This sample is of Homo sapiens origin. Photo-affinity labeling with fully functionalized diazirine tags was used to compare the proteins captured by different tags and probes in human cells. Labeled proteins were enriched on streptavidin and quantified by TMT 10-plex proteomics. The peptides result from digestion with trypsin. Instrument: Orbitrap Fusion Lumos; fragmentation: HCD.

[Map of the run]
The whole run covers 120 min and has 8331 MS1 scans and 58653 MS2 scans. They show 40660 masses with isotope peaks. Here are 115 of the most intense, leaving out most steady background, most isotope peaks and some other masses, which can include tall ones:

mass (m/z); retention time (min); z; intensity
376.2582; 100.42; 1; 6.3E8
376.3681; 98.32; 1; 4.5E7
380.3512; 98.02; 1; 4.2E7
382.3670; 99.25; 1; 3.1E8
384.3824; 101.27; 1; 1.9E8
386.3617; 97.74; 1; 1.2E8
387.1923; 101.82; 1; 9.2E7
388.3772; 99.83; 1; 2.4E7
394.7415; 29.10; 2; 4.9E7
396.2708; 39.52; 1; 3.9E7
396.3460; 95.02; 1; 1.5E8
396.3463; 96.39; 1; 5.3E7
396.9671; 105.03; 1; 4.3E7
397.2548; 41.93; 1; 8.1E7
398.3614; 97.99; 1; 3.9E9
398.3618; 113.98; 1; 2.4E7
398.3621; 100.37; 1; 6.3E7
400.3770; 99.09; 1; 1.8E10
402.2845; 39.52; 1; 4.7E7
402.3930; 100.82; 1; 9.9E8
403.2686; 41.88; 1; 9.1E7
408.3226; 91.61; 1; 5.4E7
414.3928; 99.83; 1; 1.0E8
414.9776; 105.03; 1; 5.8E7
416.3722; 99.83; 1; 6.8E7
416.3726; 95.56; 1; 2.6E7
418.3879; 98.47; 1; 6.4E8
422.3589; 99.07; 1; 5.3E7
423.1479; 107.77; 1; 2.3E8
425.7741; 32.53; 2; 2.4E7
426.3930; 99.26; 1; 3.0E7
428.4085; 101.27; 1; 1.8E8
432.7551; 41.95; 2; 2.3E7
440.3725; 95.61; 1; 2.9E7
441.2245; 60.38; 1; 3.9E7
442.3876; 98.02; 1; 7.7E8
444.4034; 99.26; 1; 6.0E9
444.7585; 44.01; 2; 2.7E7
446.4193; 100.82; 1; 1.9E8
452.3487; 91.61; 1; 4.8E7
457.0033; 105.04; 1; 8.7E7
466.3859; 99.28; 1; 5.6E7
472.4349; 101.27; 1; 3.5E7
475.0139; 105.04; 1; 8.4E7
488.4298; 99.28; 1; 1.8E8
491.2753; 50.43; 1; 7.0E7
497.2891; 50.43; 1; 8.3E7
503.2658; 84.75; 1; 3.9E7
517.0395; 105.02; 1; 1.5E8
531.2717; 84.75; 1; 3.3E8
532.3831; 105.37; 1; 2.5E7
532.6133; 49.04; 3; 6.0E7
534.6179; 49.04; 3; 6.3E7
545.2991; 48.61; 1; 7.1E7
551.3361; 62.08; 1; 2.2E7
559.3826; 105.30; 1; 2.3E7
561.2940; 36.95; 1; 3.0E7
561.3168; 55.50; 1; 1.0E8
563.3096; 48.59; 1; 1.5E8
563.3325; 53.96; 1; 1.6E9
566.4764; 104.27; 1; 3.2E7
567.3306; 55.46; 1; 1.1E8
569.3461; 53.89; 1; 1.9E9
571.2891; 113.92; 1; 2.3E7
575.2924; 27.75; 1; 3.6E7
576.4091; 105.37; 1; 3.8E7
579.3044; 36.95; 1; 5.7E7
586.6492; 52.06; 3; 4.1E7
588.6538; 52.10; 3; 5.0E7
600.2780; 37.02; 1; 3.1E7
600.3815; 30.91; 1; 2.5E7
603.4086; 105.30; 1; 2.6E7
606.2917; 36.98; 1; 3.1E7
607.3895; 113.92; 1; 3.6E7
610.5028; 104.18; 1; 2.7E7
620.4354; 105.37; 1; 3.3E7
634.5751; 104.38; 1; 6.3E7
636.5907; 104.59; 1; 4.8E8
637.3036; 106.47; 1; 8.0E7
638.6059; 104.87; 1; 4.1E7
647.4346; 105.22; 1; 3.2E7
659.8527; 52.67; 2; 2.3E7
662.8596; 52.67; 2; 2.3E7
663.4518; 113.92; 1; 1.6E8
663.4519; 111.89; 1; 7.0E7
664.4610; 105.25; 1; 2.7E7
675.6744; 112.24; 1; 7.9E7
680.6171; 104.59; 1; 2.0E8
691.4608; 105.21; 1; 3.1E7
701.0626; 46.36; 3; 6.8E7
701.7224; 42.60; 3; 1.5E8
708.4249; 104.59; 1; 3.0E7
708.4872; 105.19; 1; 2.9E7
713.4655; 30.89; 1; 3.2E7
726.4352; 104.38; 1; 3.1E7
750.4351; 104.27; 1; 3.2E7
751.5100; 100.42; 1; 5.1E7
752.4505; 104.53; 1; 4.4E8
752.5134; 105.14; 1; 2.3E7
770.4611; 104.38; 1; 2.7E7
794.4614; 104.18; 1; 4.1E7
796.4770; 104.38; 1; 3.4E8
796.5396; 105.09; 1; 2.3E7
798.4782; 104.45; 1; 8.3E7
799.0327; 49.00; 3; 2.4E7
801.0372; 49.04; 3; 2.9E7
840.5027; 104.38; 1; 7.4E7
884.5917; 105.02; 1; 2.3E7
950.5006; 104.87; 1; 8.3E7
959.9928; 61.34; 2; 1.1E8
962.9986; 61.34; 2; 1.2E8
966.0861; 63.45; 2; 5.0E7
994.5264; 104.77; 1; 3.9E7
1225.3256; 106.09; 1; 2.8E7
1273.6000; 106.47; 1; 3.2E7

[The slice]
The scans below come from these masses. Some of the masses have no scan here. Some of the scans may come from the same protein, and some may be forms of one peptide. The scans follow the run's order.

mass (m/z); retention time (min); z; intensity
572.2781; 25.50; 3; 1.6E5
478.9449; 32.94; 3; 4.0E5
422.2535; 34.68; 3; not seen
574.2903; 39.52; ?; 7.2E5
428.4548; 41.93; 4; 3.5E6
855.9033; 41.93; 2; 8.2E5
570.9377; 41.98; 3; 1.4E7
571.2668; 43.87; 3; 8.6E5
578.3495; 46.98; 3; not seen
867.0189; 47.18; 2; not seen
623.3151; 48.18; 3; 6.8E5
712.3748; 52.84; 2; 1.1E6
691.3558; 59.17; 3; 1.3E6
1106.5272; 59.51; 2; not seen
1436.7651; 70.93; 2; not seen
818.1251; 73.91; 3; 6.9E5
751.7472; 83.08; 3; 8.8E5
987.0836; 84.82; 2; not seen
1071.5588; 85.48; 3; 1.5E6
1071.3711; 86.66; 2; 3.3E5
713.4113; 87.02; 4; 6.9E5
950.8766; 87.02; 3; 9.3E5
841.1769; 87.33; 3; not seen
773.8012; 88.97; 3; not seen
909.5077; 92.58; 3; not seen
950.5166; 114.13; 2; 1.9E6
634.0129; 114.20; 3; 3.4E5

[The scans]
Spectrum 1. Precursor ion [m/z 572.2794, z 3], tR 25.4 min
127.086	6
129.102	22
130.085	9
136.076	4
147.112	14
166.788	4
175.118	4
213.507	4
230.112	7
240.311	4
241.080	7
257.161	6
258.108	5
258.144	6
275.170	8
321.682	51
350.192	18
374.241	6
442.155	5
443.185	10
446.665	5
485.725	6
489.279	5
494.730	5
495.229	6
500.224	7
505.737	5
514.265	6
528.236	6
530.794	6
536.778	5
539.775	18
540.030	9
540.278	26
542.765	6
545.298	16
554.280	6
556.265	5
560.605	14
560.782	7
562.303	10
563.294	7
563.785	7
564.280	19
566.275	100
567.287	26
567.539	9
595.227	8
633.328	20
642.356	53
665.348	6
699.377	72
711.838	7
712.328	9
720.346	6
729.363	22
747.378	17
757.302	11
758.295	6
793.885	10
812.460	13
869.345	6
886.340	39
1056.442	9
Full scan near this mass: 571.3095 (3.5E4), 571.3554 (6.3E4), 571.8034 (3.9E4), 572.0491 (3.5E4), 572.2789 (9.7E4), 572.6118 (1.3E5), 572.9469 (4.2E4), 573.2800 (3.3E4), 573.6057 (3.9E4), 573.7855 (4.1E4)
Best candidate: QESDKGEELGPGNVQK - near certain
Identified fragments:
* 147.112 = y1
* 275.170 = y2
* 374.241 = y3
* 545.298 = y5
* 642.356 = y6
* 321.682 = y6++
* 699.377 = y7
* 350.192 = y7++
* 812.460 = y8
* 564.280 = y11++
* 729.363 = y14++
* 793.885 = y15++
* 258.108 = b2
* 129.102 = y1-H2O
* 130.085 = y1-NH3
* 257.161 = y2-H2O
* 258.144 = y2-NH3
* 241.080 = b2-NH3
* 442.155 = b4-H2O
* 757.302 = b7-NH3
* 886.340 = b8-NH3
* 443.185 = b8-H2O++
* 1056.442 = b10-NH3
* 528.236 = b10-H2O++
* 230.112 = a2
* 566.275 = parent-H2O+++

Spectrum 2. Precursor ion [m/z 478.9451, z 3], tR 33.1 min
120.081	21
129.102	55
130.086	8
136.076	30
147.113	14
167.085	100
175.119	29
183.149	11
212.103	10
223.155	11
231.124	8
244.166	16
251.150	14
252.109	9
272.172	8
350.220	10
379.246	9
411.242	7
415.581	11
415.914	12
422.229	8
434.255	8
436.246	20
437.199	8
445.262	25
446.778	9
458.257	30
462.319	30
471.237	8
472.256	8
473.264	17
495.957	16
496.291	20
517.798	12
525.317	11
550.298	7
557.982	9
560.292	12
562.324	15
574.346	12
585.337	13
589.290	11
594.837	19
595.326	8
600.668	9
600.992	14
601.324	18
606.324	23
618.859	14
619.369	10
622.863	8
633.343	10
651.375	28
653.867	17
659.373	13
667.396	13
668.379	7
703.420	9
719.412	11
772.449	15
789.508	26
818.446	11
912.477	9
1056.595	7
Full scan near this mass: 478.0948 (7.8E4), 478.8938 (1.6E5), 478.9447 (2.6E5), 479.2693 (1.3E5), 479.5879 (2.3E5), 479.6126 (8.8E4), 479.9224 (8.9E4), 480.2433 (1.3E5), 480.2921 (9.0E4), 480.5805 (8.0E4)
Best candidate: KHIISHLFSQPK - near certain
Identified fragments:
* 147.113 = y1
* 244.166 = y2
* 606.324 = y5
* 719.412 = y6
* 472.256 = y8++
* 1056.595 = y9
* 585.337 = y10++
* 653.867 = y11++
* 436.246 = y11+++
* 379.246 = b3
* 129.102 = y1-H2O
* 130.086 = y1-NH3
* 589.290 = y5-NH3
* 473.264 = parent-NH3+++
* 120.081 = imm F

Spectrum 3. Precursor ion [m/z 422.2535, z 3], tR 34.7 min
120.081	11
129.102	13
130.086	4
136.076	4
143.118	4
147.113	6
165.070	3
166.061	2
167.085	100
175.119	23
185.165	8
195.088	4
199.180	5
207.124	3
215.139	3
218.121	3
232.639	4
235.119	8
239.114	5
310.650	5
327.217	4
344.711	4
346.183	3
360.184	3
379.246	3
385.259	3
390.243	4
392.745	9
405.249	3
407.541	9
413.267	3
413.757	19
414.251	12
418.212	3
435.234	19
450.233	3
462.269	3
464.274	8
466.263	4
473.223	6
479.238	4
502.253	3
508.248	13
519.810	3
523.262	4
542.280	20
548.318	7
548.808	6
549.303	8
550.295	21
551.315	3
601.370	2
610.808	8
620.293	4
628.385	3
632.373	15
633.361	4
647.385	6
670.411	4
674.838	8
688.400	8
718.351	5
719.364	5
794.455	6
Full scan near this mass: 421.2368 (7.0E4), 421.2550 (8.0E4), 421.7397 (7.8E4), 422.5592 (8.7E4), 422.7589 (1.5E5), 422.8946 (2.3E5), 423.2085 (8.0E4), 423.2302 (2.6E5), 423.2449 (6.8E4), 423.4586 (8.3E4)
Best candidate: RAVHLSDVVLR - very likely
Identified fragments:
* 175.119 = y1
* 601.370 = y5
* 688.400 = y6
* 327.217 = b3
* 464.274 = b4
* 232.639 = b4++
Looks chimeric with: THPHFVIPYR (3+, m/z 422.89): b2 239.114, y3 435.234, b4 473.223, y4 548.318, b5 620.293, y5 647.385, b6 719.364, y6 794.455

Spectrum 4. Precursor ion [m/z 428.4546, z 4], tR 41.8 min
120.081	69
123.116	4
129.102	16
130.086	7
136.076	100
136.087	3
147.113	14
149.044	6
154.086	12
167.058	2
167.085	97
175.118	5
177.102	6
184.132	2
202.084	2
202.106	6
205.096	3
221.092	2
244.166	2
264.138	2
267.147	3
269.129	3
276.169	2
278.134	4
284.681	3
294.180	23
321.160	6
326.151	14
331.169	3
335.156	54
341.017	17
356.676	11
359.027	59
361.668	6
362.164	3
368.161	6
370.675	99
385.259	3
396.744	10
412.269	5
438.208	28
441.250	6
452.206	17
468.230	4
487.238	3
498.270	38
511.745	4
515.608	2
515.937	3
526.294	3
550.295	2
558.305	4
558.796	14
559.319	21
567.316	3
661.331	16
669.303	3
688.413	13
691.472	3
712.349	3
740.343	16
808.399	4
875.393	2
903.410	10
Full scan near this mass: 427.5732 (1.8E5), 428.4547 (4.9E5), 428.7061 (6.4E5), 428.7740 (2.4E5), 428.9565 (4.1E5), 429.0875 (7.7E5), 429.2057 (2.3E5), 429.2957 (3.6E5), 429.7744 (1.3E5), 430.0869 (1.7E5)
Best candidate: RSSHSNAYFYGFFK - near certain
Identified fragments:
* 147.113 = y1
* 294.180 = y2
* 441.250 = y3
* 498.270 = y4
* 661.331 = y5
* 808.399 = y6
* 331.169 = b3
* 468.230 = b4
* 278.134 = b5++
* 669.303 = b6
* 335.156 = b6++
* 740.343 = b7
* 370.675 = b7++
* 903.410 = b8
* 452.206 = b8++
* 129.102 = y1-H2O
* 130.086 = y1-NH3
* 276.169 = y2-H2O
* 269.129 = b5-H2O++
* 326.151 = b6-H2O++
* 361.668 = b7-H2O++
* 362.164 = b7-NH3++
* 712.349 = a7
* 177.102 = int(GF-CO)
* 202.084 = int(SN)
* 205.096 = int(GF)
* 221.092 = int(YG)
* 368.161 = int(FYG)
* 120.081 = imm F
* 136.076 = imm Y

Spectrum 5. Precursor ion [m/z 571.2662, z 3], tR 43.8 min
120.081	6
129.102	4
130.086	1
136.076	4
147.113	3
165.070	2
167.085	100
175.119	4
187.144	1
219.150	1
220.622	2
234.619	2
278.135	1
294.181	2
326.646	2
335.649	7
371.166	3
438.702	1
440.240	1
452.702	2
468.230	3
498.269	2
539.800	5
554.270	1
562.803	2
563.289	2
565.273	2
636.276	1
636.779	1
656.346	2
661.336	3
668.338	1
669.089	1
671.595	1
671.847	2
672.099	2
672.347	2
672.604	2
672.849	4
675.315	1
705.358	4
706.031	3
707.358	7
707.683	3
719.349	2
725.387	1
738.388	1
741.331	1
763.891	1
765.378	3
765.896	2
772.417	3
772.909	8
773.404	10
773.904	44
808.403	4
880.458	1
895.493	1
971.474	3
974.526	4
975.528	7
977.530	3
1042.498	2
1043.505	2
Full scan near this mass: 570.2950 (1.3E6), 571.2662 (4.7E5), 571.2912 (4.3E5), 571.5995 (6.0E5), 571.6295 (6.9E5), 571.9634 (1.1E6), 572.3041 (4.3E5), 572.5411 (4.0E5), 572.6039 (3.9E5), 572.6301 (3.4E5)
Relative to scan 4, this peptide measures about 0.99 Da heavier. The peaks in common include that scan's b4, b5++, y1, y2, y4, y5 and y6. Shifted by that mass, divided by the ion's charge: scan 4's b6++ to 335.649, b7 to 741.331, b7++ to 371.166, b8++ to 452.702.
Best candidate: RSSHSN[Deamidated]AYFYGFFK - near certain
Identified fragments:
* 147.113 = y1
* 294.181 = y2
* 498.269 = y4
* 661.336 = y5
* 808.403 = y6
* 971.474 = y7
* 1042.498 = y8
* 468.230 = b4
* 234.619 = b4++
* 278.135 = b5++
* 335.649 = b6++
* 741.331 = b7
* 371.166 = b7++
* 452.702 = b8++
* 636.276 = b11++
* 129.102 = y1-H2O
* 130.086 = y1-NH3
* 326.646 = b6-H2O++
* 440.240 = a4
* 120.081 = imm F
* 136.076 = imm Y
* 636.779 = b11++ 13C
* 1043.505 = y8 13C

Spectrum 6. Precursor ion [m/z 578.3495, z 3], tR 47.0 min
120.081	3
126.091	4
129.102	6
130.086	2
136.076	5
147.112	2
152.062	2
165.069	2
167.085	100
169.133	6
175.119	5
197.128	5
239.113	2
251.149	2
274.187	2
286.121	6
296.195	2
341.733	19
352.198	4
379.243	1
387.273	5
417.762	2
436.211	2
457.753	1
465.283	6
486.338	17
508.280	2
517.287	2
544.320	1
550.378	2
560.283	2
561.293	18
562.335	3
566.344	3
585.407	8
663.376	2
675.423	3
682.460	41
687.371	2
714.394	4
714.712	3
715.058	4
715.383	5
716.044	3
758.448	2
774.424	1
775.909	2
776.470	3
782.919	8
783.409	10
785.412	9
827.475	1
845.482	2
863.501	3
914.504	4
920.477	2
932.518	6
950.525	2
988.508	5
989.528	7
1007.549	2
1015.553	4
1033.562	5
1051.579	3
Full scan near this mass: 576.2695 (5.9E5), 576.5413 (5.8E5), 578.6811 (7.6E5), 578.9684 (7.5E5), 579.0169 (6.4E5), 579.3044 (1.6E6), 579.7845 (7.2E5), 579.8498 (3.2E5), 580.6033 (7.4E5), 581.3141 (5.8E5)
Best candidate: LPLHTLTSSTPVVLVR - near certain
Identified fragments:
* 175.119 = y1
* 274.187 = y2
* 387.273 = y3
* 486.338 = y4
* 585.407 = y5
* 682.460 = y6
* 341.733 = y6++
* 562.335 = b5
* 675.423 = b6
* 776.470 = b7
* 863.501 = b8
* 950.525 = b9
* 1051.579 = b10
* 544.320 = b5-H2O
* 758.448 = b7-H2O
* 845.482 = b8-H2O
* 932.518 = b9-H2O
* 1033.562 = b10-H2O
* 517.287 = b10-H2O++
* 296.195 = int(PVV)
* 352.198 = int(LHT)
* 465.283 = int(LHTL)

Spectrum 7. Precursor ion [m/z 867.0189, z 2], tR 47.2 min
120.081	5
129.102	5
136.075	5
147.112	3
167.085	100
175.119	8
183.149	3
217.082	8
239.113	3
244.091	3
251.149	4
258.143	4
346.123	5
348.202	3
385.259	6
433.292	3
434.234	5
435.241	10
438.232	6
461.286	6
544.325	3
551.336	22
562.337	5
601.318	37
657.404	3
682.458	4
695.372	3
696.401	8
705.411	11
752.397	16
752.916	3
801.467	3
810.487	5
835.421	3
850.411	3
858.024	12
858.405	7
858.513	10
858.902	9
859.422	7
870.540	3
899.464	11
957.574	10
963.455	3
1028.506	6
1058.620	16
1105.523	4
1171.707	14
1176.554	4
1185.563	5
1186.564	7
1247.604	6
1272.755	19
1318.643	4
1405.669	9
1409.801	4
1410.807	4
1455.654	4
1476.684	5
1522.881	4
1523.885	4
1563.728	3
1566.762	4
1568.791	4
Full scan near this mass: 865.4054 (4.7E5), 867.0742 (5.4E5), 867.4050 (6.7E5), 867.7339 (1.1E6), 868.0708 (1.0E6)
The same neutral mass as scan 6, in a different charge state and at about the same time. The peaks in common include scan 6's b5, y1 and y6.
Best candidate: LPLHTLTSSTPVVLVR - near certain
Identified fragments:
* 175.119 = y1
* 682.458 = y6
* 870.540 = y8
* 957.574 = y9
* 1058.620 = y10
* 1171.707 = y11
* 1272.755 = y12
* 1409.801 = y13
* 705.411 = y13++
* 1522.881 = y14
* 810.487 = y15++
* 461.286 = b4
* 562.337 = b5
* 696.401 = y13-H2O++
* 801.467 = y15-H2O++
* 544.325 = b5-H2O
* 657.404 = b6-H2O
* 183.149 = a2
* 433.292 = a4
* 858.024 = parent-H2O++
* 858.513 = parent-NH3++
* 348.202 = int(PLH)
* 1410.807 = y13 13C
* 1523.885 = y14 13C

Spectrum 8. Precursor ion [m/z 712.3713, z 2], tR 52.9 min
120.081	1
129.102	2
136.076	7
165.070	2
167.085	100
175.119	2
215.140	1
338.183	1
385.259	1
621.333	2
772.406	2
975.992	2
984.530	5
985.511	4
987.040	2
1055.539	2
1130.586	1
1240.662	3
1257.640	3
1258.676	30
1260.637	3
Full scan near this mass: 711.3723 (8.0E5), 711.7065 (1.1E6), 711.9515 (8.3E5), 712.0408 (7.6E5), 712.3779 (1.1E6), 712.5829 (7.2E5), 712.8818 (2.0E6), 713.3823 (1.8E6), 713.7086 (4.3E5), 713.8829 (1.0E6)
Best candidate: unassigned

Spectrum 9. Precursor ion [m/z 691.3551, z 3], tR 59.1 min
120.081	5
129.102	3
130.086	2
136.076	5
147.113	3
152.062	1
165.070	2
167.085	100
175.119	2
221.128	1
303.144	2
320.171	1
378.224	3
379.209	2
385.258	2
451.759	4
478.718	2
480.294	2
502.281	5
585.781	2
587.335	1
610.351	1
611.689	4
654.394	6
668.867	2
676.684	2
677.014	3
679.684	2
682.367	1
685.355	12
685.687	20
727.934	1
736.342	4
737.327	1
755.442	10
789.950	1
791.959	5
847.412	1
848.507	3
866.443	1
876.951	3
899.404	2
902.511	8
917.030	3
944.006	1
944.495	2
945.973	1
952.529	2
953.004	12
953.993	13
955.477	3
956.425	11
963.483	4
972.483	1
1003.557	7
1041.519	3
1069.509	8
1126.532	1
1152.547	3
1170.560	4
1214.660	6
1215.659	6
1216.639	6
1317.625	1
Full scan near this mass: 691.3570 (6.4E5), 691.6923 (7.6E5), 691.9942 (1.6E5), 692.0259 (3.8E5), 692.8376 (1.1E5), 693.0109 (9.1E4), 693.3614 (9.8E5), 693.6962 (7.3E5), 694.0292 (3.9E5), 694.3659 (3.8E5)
Best candidate: N[Deamidated]AIGVYGILTLC[Carbamidomethyl]EAFSSQK - toss-up
Identified fragments:
* 147.113 = y1
* 956.425 = y8
* 478.718 = y8++
* 1069.509 = y9
* 1170.560 = y10
* 585.781 = y10++
* 902.511 = b9
* 1003.557 = b10
* 129.102 = y1-H2O
* 130.086 = y1-NH3
* 1152.547 = y10-H2O
* 685.355 = parent-H2O+++
* 685.687 = parent-NH3+++
* 120.081 = imm F
* 136.076 = imm Y

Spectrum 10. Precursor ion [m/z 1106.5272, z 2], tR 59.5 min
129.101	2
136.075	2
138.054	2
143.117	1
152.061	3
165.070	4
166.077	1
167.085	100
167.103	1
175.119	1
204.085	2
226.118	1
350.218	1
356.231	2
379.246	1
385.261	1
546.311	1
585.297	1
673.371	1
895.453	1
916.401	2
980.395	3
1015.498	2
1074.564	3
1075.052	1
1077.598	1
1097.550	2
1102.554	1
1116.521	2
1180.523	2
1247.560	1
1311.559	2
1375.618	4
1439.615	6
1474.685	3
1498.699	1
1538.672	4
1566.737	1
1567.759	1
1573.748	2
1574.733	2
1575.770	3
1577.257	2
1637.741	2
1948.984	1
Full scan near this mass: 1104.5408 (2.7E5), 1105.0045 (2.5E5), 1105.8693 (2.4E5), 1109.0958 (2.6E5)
Best candidate: VAAQGFVVGAMTVGM[Oxidation]GYSMYR at M+1 - toss-up; VAAQGFVVGAMTVGMGYSM[Oxidation]YR at M+1 - toss-up
Identified fragments (first sequence):
* 175.119 = y1
* 980.395 = y8
* 1180.523 = y10
* 1311.559 = y11
* 1439.615 = y13
* 1538.672 = y14
* 1637.741 = y15
* 673.371 = b7
* 916.401 = y8-CH4SO
* 1116.521 = y10-CH4SO
* 1247.560 = y11-CH4SO
* 1375.618 = y13-CH4SO
* 1474.685 = y14-CH4SO
* 1573.748 = y15-CH4SO
* 143.117 = a2
* 136.075 = imm Y

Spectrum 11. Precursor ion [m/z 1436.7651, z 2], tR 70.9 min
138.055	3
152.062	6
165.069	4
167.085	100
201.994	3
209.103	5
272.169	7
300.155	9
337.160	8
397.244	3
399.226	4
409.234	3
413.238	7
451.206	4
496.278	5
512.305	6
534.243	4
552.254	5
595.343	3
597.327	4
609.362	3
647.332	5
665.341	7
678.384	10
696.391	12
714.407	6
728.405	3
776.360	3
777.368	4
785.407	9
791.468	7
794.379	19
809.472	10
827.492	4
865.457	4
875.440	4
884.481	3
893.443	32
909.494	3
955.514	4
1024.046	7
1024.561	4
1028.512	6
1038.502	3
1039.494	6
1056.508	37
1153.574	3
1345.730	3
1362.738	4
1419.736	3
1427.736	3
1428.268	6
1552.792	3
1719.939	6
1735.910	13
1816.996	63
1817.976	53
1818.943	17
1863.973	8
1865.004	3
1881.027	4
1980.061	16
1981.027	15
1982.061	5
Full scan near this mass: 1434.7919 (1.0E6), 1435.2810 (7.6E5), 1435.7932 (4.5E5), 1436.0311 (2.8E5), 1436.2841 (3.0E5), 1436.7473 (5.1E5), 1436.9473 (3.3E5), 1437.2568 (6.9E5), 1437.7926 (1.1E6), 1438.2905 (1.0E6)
Best candidate: AHQNTLEVYPPFLFFLAVGGVYHPR - very likely
Identified fragments:
* 272.169 = y2
* 409.234 = y3
* 785.407 = y7
* 884.481 = y8
* 955.514 = y9
* 1362.738 = y12
* 1719.939 = y15
* 1816.996 = y16
* 1980.061 = y17
* 209.103 = b2
* 337.160 = b3
* 451.206 = b4
* 552.254 = b5
* 665.341 = b6
* 794.379 = b7
* 893.443 = b8
* 1056.508 = b9
* 1153.574 = b10
* 1345.730 = y12-NH3
* 534.243 = b5-H2O
* 647.332 = b6-H2O
* 776.360 = b7-H2O
* 777.368 = b7-NH3
* 875.440 = b8-H2O
* 1038.502 = b9-H2O
* 1039.494 = b9-NH3
* 865.457 = a8
* 1028.512 = a9
* 1427.736 = parent-H2O++

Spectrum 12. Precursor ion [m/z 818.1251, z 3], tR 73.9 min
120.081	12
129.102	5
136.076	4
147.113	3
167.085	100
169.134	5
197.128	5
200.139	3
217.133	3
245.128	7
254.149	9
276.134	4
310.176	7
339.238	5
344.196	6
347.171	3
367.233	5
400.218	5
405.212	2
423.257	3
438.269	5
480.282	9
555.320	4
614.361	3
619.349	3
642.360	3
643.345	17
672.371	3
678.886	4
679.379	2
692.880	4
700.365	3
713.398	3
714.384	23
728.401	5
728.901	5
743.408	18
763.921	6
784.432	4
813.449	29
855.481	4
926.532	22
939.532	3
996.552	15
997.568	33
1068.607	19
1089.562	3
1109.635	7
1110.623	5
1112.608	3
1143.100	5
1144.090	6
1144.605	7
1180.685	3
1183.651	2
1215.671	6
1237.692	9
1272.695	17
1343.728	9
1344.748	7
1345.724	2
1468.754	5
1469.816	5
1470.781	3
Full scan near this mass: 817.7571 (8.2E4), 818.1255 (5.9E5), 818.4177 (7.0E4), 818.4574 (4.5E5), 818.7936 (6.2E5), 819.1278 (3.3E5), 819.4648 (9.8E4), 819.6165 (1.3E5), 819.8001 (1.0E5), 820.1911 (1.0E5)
Best candidate: AKEAPFVPVGIAGFAAIVAYGLYK - near certain
Identified fragments:
* 147.113 = y1
* 310.176 = y2
* 423.257 = y3
* 480.282 = y4
* 643.345 = y5
* 714.384 = y6
* 813.449 = y7
* 926.532 = y8
* 997.568 = y9
* 1068.607 = y10
* 1215.671 = y11
* 1272.695 = y12
* 1343.728 = y13
* 672.371 = y13++
* 855.481 = y17++
* 200.139 = b2
* 400.218 = b4
* 743.408 = b7
* 939.532 = b9
* 996.552 = b10
* 1109.635 = b11
* 555.320 = b11++
* 1237.692 = b13
* 619.349 = b13++
* 692.880 = b14++
* 728.401 = b15++
* 763.921 = b16++
* 129.102 = y1-H2O
* 169.134 = int(VP-CO)
* 197.128 = int(VP)
* 217.133 = int(PF-CO)
* 245.128 = int(PF)
* 254.149 = int(PVG)
* 276.134 = int(AGF)
* 344.196 = int(PFV)
* 347.171 = int(AGFA)
* 367.233 = int(PVGI)
* 405.212 = int(AYGL)
* 438.269 = int(PVGIA)
* 120.081 = imm F
* 136.076 = imm Y
* 728.901 = b15++ 13C

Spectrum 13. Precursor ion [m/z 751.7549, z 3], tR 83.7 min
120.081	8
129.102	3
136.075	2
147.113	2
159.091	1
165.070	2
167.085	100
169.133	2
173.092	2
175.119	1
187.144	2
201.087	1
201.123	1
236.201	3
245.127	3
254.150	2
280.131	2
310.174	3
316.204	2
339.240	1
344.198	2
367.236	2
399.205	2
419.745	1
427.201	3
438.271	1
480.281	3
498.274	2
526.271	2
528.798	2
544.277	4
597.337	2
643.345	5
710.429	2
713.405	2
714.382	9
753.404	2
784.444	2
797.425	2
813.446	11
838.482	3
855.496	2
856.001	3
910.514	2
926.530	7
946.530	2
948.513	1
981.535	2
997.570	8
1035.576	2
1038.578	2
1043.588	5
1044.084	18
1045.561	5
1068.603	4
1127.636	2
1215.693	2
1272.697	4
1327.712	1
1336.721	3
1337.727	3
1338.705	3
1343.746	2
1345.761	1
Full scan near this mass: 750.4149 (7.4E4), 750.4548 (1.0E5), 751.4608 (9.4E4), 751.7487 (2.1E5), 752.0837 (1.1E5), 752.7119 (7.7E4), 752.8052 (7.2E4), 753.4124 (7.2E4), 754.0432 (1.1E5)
Against scan 12, this peptide measures about 199.11 Da lighter. Recurring here: that scan's y7, y8, y9, y10, y11, y12, y13 and y17++. Shifted by that mass: that scan's b10 to 797.425 (b8 here), b11 to 910.514 (b9 here), b13 to 1038.578 (b11 here).
Best candidate: EAPFVPVGIAGFAAIVAYGLYK - very likely
Identified fragments:
* 147.113 = y1
* 310.174 = y2
* 480.281 = y4
* 643.345 = y5
* 714.382 = y6
* 813.446 = y7
* 926.530 = y8
* 997.570 = y9
* 1068.603 = y10
* 1215.693 = y11
* 1272.697 = y12
* 1343.746 = y13
* 855.496 = y17++
* 201.087 = b2
* 544.277 = b5
* 797.425 = b8
* 910.514 = b9
* 981.535 = b10
* 1038.578 = b11
* 1327.712 = b14
* 129.102 = y1-H2O
* 280.131 = b3-H2O
* 427.201 = b4-H2O
* 526.271 = b5-H2O
* 173.092 = a2
* 254.150 = int(PVG)
* 344.198 = int(PFV)
* 367.236 = int(PVGI)
* 438.271 = int(PVGIA)
* 597.337 = int(PFVPVG)
* 120.081 = imm F
* 136.075 = imm Y
* 856.001 = y17++ 13C

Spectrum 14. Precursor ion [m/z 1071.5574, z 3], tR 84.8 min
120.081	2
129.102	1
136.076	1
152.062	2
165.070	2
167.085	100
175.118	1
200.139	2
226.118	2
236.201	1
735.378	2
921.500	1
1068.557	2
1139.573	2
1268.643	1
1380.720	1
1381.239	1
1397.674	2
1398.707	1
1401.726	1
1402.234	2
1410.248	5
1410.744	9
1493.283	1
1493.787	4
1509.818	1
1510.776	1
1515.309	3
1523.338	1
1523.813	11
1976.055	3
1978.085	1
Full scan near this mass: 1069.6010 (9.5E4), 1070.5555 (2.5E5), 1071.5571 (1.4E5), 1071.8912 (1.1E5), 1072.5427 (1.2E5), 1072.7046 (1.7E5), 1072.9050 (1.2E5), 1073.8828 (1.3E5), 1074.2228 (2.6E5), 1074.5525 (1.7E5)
Best candidate: KPPSISAQFQASLSKLM[Oxidation]ETLGQAEPYFVK at M+1 - toss-up
Identified fragments:
* 1401.726 = y25++
* 1493.787 = y27++
* 129.102 = y1-H2O
* 120.081 = imm F
* 136.076 = imm Y
* 1402.234 = y25++ 13C

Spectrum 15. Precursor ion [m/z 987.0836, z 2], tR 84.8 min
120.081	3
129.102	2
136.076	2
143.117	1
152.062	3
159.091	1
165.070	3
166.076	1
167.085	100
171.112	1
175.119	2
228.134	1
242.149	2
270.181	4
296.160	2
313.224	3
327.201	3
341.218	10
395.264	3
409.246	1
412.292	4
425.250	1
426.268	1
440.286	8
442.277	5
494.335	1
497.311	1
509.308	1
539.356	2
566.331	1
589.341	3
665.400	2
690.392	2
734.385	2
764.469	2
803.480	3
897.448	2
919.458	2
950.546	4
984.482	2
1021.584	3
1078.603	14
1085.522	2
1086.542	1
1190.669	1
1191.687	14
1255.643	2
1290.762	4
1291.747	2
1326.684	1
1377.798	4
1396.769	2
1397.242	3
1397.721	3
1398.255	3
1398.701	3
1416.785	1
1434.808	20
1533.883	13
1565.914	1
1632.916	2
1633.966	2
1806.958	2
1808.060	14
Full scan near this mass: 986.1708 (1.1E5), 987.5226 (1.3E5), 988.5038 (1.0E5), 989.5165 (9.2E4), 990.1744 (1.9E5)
Best candidate: VGLAVVGSVLGAFLTFPGLR - near certain
Identified fragments:
* 175.119 = y1
* 442.277 = y4
* 589.341 = y5
* 690.392 = y6
* 803.480 = y7
* 950.546 = y8
* 1021.584 = y9
* 1078.603 = y10
* 1191.687 = y11
* 1290.762 = y12
* 1377.798 = y13
* 1434.808 = y14
* 1533.883 = y15
* 270.181 = b3
* 341.218 = b4
* 440.286 = b5
* 539.356 = b6
* 425.250 = y4-NH3
* 665.400 = b8-H2O
* 764.469 = b9-H2O
* 129.102 = a2
* 313.224 = a4
* 412.292 = a5
* 143.117 = int(GL-CO)
* 171.112 = int(GL)
* 242.149 = int(GLA)
* 327.201 = int(AVVG)
* 120.081 = imm F

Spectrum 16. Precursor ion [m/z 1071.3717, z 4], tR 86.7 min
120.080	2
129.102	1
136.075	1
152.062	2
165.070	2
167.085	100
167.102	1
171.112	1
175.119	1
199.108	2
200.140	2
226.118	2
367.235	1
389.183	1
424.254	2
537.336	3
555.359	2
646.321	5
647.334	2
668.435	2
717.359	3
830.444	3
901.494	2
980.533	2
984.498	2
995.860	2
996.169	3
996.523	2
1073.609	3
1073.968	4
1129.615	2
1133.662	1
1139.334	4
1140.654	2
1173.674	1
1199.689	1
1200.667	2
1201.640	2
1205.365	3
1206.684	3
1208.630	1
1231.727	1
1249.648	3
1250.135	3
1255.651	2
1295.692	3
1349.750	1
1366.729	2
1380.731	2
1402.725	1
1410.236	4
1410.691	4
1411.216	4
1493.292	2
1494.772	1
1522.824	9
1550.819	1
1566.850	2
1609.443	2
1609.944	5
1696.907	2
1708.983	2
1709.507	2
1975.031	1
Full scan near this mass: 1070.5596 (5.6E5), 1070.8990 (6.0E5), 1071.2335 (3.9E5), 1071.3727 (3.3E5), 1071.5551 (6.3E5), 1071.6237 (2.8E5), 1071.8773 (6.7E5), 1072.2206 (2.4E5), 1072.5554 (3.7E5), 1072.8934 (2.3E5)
Best candidate: ALSLLGLPTPTPFTNAVQLLLTLKLVSLASEVQDLHLAQR at M+1 - likely; ALSLLGLPTPTPFTN[Deamidated]AVQLLLTLKLVSLASEVQDLHLAQR - long shot
Identified fragments (first sequence):
* 175.119 = y1
* 980.533 = y8
* 1295.692 = y11
* 1366.729 = y12
* 1566.850 = y14
* 1609.443 = y29++
* 1139.334 = y31+++
* 1205.365 = y33+++
* 555.359 = b6
* 367.235 = b4-H2O
* 120.080 = imm F
* 1609.944 = y29++ 13C

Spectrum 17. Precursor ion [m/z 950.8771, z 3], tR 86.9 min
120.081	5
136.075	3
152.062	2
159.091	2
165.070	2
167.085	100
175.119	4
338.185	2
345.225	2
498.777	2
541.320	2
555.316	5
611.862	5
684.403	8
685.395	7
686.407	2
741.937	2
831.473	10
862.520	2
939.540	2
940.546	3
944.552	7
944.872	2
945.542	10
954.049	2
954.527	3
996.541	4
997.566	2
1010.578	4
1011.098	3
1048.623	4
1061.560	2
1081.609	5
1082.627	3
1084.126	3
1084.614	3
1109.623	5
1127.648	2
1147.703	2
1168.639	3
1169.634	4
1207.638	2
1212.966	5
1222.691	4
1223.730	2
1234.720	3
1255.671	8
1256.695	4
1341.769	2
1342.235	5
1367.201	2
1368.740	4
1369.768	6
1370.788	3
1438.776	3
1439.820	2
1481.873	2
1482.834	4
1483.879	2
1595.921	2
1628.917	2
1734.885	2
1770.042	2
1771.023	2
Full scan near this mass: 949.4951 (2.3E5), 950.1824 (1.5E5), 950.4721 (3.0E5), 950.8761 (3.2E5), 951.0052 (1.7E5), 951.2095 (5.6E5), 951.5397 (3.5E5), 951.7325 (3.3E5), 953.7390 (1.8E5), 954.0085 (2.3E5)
Best candidate: RAWPAPLFGLLFLLSSHLFPLEAVR - near certain
Identified fragments:
* 175.119 = y1
* 345.225 = y3
* 684.403 = y6
* 831.473 = y7
* 944.552 = y8
* 1081.609 = y9
* 541.320 = y9++
* 1168.639 = y10
* 1255.671 = y11
* 1368.740 = y12
* 1481.873 = y13
* 1628.917 = y14
* 996.541 = b9
* 498.777 = b9++
* 1109.623 = b10
* 555.316 = b10++
* 1222.691 = b11
* 611.862 = b11++
* 1369.768 = b12
* 685.395 = b12++
* 1482.834 = b13
* 741.937 = b13++
* 1595.921 = b14
* 1770.042 = b16
* 954.049 = b17++
* 1010.578 = b18++
* 1084.126 = b19++
* 945.542 = b17-NH3++
* 944.872 = parent-H2O+++
* 338.185 = int(SHL)
* 120.081 = imm F
* 159.091 = imm W
* 1169.634 = y10 13C

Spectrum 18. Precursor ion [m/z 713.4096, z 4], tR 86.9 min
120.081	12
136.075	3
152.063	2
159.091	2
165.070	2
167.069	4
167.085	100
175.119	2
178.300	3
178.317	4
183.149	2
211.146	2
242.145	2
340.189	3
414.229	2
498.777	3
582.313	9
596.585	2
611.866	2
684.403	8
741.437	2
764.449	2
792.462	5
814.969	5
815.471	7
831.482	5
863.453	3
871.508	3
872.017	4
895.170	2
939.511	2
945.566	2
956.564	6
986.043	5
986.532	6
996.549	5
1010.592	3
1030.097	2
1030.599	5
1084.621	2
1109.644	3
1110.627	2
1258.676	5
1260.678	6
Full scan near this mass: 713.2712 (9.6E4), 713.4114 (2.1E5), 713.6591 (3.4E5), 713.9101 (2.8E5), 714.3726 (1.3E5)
The same neutral mass as scan 17, at another charge and at about the same time. The peaks in common include scan 17's b9, b9++, b10, b11++, b18++, y1, y6 and y7.
Best candidate: RAWPAPLFGLLFLLSSHLFPLEAVR - near certain
Identified fragments:
* 175.119 = y1
* 684.403 = y6
* 831.482 = y7
* 741.437 = y13++
* 814.969 = y14++
* 871.508 = y15++
* 956.564 = y17++
* 1030.097 = y18++
* 414.229 = b3
* 582.313 = b5
* 340.189 = b6++
* 792.462 = b7
* 939.511 = b8
* 996.549 = b9
* 498.777 = b9++
* 1109.644 = b10
* 611.866 = b11++
* 1010.592 = b18++
* 120.081 = imm F
* 159.091 = imm W
* 815.471 = y14++ 13C
* 872.017 = y15++ 13C
* 1030.599 = y18++ 13C

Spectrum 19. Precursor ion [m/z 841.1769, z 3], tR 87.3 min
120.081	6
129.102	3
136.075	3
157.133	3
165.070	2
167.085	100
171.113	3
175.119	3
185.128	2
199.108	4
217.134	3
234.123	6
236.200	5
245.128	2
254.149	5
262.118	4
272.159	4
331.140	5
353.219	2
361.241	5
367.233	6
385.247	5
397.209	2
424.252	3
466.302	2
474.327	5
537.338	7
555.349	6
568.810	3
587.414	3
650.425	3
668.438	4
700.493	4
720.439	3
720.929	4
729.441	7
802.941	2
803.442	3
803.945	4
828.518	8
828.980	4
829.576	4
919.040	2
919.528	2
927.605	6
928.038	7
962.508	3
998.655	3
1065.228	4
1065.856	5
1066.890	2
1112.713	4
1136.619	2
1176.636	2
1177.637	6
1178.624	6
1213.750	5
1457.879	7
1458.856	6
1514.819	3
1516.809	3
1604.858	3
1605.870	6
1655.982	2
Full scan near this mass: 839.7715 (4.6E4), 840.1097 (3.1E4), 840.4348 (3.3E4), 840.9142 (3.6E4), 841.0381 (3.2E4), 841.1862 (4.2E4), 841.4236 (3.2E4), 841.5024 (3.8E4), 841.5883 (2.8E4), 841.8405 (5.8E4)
Best candidate: ALSLLGLPTPTPFTNAVQLLLTLK - very likely
Identified fragments:
* 361.241 = y3
* 474.327 = y4
* 587.414 = y5
* 700.493 = y6
* 998.655 = y9
* 1112.713 = y10
* 1213.750 = y11
* 1457.879 = y13
* 729.441 = y13++
* 1655.982 = y15
* 185.128 = b2
* 272.159 = b3
* 385.247 = b4
* 555.349 = b6
* 668.438 = b7
* 129.102 = y1-H2O
* 720.439 = y13-H2O++
* 720.929 = y13-NH3++
* 919.040 = y17-NH3++
* 254.149 = b3-H2O
* 367.233 = b4-H2O
* 537.338 = b6-H2O
* 650.425 = b7-H2O
* 157.133 = a2
* 397.209 = int(PTPT)
* 120.081 = imm F

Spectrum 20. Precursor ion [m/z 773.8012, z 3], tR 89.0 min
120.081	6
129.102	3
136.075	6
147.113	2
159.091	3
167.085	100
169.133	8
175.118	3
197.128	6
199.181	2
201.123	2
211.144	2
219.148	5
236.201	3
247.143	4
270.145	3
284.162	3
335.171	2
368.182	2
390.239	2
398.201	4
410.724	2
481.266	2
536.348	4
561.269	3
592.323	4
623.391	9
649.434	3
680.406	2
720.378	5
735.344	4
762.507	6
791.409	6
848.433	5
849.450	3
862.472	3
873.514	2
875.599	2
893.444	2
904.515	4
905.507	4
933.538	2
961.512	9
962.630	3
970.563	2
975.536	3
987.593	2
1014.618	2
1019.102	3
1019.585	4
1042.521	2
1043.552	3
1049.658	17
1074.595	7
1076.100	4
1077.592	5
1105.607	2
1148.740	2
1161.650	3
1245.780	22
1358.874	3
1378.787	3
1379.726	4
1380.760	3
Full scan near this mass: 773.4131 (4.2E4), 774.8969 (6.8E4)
Best candidate: FVVTQC[Carbamidomethyl]ILLPVSSLLLYIIK - very likely
Identified fragments:
* 147.113 = y1
* 536.348 = y4
* 649.434 = y5
* 762.507 = y6
* 875.599 = y7
* 962.630 = y8
* 1049.658 = y9
* 1148.740 = y10
* 1245.780 = y11
* 623.391 = y11++
* 1358.874 = y12
* 987.593 = y17++
* 247.143 = b2
* 735.344 = b6
* 848.433 = b7
* 961.512 = b8
* 1074.595 = b9
* 129.102 = y1-H2O
* 219.148 = a2
* 284.162 = int(PVS)
* 390.239 = int(LLY)
* 120.081 = imm F
* 136.075 = imm Y

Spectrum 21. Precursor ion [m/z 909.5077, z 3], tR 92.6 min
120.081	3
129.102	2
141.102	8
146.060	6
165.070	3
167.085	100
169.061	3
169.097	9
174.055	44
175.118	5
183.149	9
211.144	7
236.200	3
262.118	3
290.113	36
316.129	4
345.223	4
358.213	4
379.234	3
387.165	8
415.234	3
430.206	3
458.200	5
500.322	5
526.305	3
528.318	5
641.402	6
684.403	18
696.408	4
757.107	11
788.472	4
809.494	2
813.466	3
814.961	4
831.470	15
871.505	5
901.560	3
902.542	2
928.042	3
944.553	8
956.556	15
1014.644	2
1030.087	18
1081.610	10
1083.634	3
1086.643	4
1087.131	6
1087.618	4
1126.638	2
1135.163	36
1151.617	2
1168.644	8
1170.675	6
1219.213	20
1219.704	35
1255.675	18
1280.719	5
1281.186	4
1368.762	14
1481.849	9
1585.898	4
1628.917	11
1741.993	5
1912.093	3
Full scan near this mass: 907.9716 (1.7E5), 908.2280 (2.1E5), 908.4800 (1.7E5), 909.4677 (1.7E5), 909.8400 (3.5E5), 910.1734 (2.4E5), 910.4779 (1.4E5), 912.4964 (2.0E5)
Compared with scan 18, this peptide measures about 124.11 Da lighter. Shared peaks include that scan's y1, y6, y7, y14++, y15++, y17++ and y18++. Moved by the same mass: scan 18's b3 to 290.113 (b2 here), b5 to 458.200 (b4 here).
Best candidate: AW[Dioxidation]PAPLFGLLFLLSSHLFPLEAVR - very likely
Identified fragments:
* 175.118 = y1
* 345.223 = y3
* 684.403 = y6
* 831.470 = y7
* 944.553 = y8
* 1081.610 = y9
* 1168.644 = y10
* 1255.675 = y11
* 1368.762 = y12
* 1481.849 = y13
* 1628.917 = y14
* 814.961 = y14++
* 1741.993 = y15
* 871.505 = y15++
* 928.042 = y16++
* 1912.093 = y17
* 956.556 = y17++
* 1030.087 = y18++
* 1086.643 = y19++
* 1135.163 = y20++
* 1170.675 = y21++
* 1219.213 = y22++
* 290.113 = b2
* 387.165 = b3
* 458.200 = b4
* 813.466 = y7-H2O
* 1151.617 = y10-NH3
* 1126.638 = y20-NH3++
* 262.118 = a2
* 430.206 = a4
* 141.102 = int(PA-CO)
* 169.097 = int(PA)
* 183.149 = int(PL-CO)
* 211.144 = int(PL)
* 316.129 = int(W[Dioxidation]P)
* 358.213 = int(PLF)
* 379.234 = int(PAPL)
* 415.234 = int(PLFG)
* 526.305 = int(PAPLF)
* 528.318 = int(PLFGL)
* 641.402 = int(PLFGLL)
* 120.081 = imm F

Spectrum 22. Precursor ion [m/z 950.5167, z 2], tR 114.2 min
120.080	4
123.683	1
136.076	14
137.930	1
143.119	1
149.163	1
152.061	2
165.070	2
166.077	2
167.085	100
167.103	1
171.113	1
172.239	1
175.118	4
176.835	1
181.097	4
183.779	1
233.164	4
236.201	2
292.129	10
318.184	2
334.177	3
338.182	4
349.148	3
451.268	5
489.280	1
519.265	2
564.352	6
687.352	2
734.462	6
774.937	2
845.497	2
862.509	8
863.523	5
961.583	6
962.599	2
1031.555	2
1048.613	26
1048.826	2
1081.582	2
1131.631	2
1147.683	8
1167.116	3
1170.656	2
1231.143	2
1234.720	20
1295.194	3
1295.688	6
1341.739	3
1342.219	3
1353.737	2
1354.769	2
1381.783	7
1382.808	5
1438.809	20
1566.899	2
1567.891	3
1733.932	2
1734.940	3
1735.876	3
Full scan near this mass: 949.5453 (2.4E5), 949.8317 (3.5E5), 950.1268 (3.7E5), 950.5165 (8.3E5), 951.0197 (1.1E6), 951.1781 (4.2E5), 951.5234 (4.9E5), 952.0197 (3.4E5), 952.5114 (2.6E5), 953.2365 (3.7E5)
Best candidate: GLYQGFSVSVQGIIIYR - near certain
Identified fragments:
* 175.118 = y1
* 338.182 = y2
* 451.268 = y3
* 564.352 = y4
* 734.462 = y6
* 862.509 = y7
* 961.583 = y8
* 1048.613 = y9
* 1147.683 = y10
* 1234.720 = y11
* 1381.783 = y12
* 1438.809 = y13
* 171.113 = b2
* 334.177 = b3
* 519.265 = b5
* 845.497 = y7-NH3
* 774.937 = y14-H2O++
* 143.119 = a2
* 292.129 = int(YQ)
* 120.080 = imm F
* 136.076 = imm Y

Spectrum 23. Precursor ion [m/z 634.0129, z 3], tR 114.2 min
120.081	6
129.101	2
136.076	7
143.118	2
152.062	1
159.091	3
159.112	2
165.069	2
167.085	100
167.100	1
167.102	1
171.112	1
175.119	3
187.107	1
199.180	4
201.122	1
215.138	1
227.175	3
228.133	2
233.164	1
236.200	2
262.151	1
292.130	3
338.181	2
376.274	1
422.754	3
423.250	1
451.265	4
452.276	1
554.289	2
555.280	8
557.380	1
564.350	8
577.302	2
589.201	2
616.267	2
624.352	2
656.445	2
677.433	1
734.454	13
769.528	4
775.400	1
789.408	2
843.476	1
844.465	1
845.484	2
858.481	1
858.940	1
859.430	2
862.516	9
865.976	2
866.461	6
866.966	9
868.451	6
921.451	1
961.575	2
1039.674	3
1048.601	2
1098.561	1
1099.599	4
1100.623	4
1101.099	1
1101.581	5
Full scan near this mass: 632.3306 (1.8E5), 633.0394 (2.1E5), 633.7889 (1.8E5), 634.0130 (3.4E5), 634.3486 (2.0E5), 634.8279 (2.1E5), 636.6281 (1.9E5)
The same neutral mass as scan 22, at another charge and at about the same time. The peaks in common include scan 22's y1, y2, y3, y4, y6, y7, y8 and y9.
Best candidate: GLYQGFSVSVQGIIIYR - near certain
Identified fragments:
* 175.119 = y1
* 338.181 = y2
* 451.265 = y3
* 564.350 = y4
* 677.433 = y5
* 734.454 = y6
* 862.516 = y7
* 961.575 = y8
* 1048.601 = y9
* 171.112 = b2
* 845.484 = y7-NH3
* 423.250 = y7-NH3++
* 921.451 = b9-H2O
* 143.118 = a2
* 292.130 = int(GFS)
* 120.081 = imm F
* 136.076 = imm Y

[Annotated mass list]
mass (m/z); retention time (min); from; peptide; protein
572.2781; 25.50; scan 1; QESDKGEELGPGNVQK; MTCH2
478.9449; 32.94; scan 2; KHIISHLFSQPK; NUP160
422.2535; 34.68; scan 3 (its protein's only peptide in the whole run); RAVHLSDVVLR; PEX11B (rests on one peptide)
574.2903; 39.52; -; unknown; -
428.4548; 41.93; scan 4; RSSHSNAYFYGFFK; ZMPSTE24
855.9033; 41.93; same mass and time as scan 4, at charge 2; RSSHSNAYFYGFFK; ZMPSTE24
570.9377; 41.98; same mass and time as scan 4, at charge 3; RSSHSNAYFYGFFK; ZMPSTE24
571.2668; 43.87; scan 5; RSSHSN[Deamidated]AYFYGFFK; ZMPSTE24
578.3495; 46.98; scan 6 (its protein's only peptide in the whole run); LPLHTLTSSTPVVLVR; TMEM11 (rests on one peptide)
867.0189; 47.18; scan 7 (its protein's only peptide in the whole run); LPLHTLTSSTPVVLVR; TMEM11 (rests on one peptide)
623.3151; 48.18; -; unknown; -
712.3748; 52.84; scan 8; unknown; -
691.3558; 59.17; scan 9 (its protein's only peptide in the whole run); N[Deamidated]AIGVYGILTLC[Carbamidomethyl]EAFSSQK (only a guess); NLRP8, if the peptide is right (rests on one peptide)
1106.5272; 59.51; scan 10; VAAQGFVVGAMTVGM[Oxidation]GYSMYR at M+1 (site uncertain); HIGD1A
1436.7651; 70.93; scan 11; AHQNTLEVYPPFLFFLAVGGVYHPR; MGST3
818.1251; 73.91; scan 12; AKEAPFVPVGIAGFAAIVAYGLYK; HIGD1A
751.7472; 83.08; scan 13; EAPFVPVGIAGFAAIVAYGLYK; HIGD1A
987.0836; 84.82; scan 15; VGLAVVGSVLGAFLTFPGLR; TMEM161A
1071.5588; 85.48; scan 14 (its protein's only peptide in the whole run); KPPSISAQFQASLSKLM[Oxidation]ETLGQAEPYFVK at M+1 (only a guess); MYO9A, if the peptide is right (rests on one peptide)
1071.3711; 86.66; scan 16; ALSLLGLPTPTPFTNAVQLLLTLKLVSLASEVQDLHLAQR at M+1 (uncertain); MBOAT7
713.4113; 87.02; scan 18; RAWPAPLFGLLFLLSSHLFPLEAVR; MBOAT7
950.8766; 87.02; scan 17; RAWPAPLFGLLFLLSSHLFPLEAVR; MBOAT7
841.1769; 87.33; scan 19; ALSLLGLPTPTPFTNAVQLLLTLK; MBOAT7
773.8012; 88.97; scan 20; FVVTQC[Carbamidomethyl]ILLPVSSLLLYIIK; ZMPSTE24
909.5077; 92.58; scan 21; AW[Dioxidation]PAPLFGLLFLLSSHLFPLEAVR; MBOAT7
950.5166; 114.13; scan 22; GLYQGFSVSVQGIIIYR; SLC25A6
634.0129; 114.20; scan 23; GLYQGFSVSVQGIIIYR; SLC25A6

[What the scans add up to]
- Scans 4, 5 and 20: 2 peptides of CAAX prenyl protease 1 homolog (ZMPSTE24, O75844). These scans cover residues 171-190 and 260-273 of its 475 residues.
- Scans 10, 12 and 13: 3 peptides of HIG1 domain family member 1A, mitochondrial (HIGD1A, Q9Y241). These scans cover residues 24-47 and 65-85 of its 93 residues.
- Scans 16, 17, 18, 19 and 21: 4 peptides of Membrane-bound acylglycerophosphatidylinositol O-acyltransferase MBOAT7 (MBOAT7, Q96N66). These scans cover residues 88-127 and 194-218 of its 472 residues.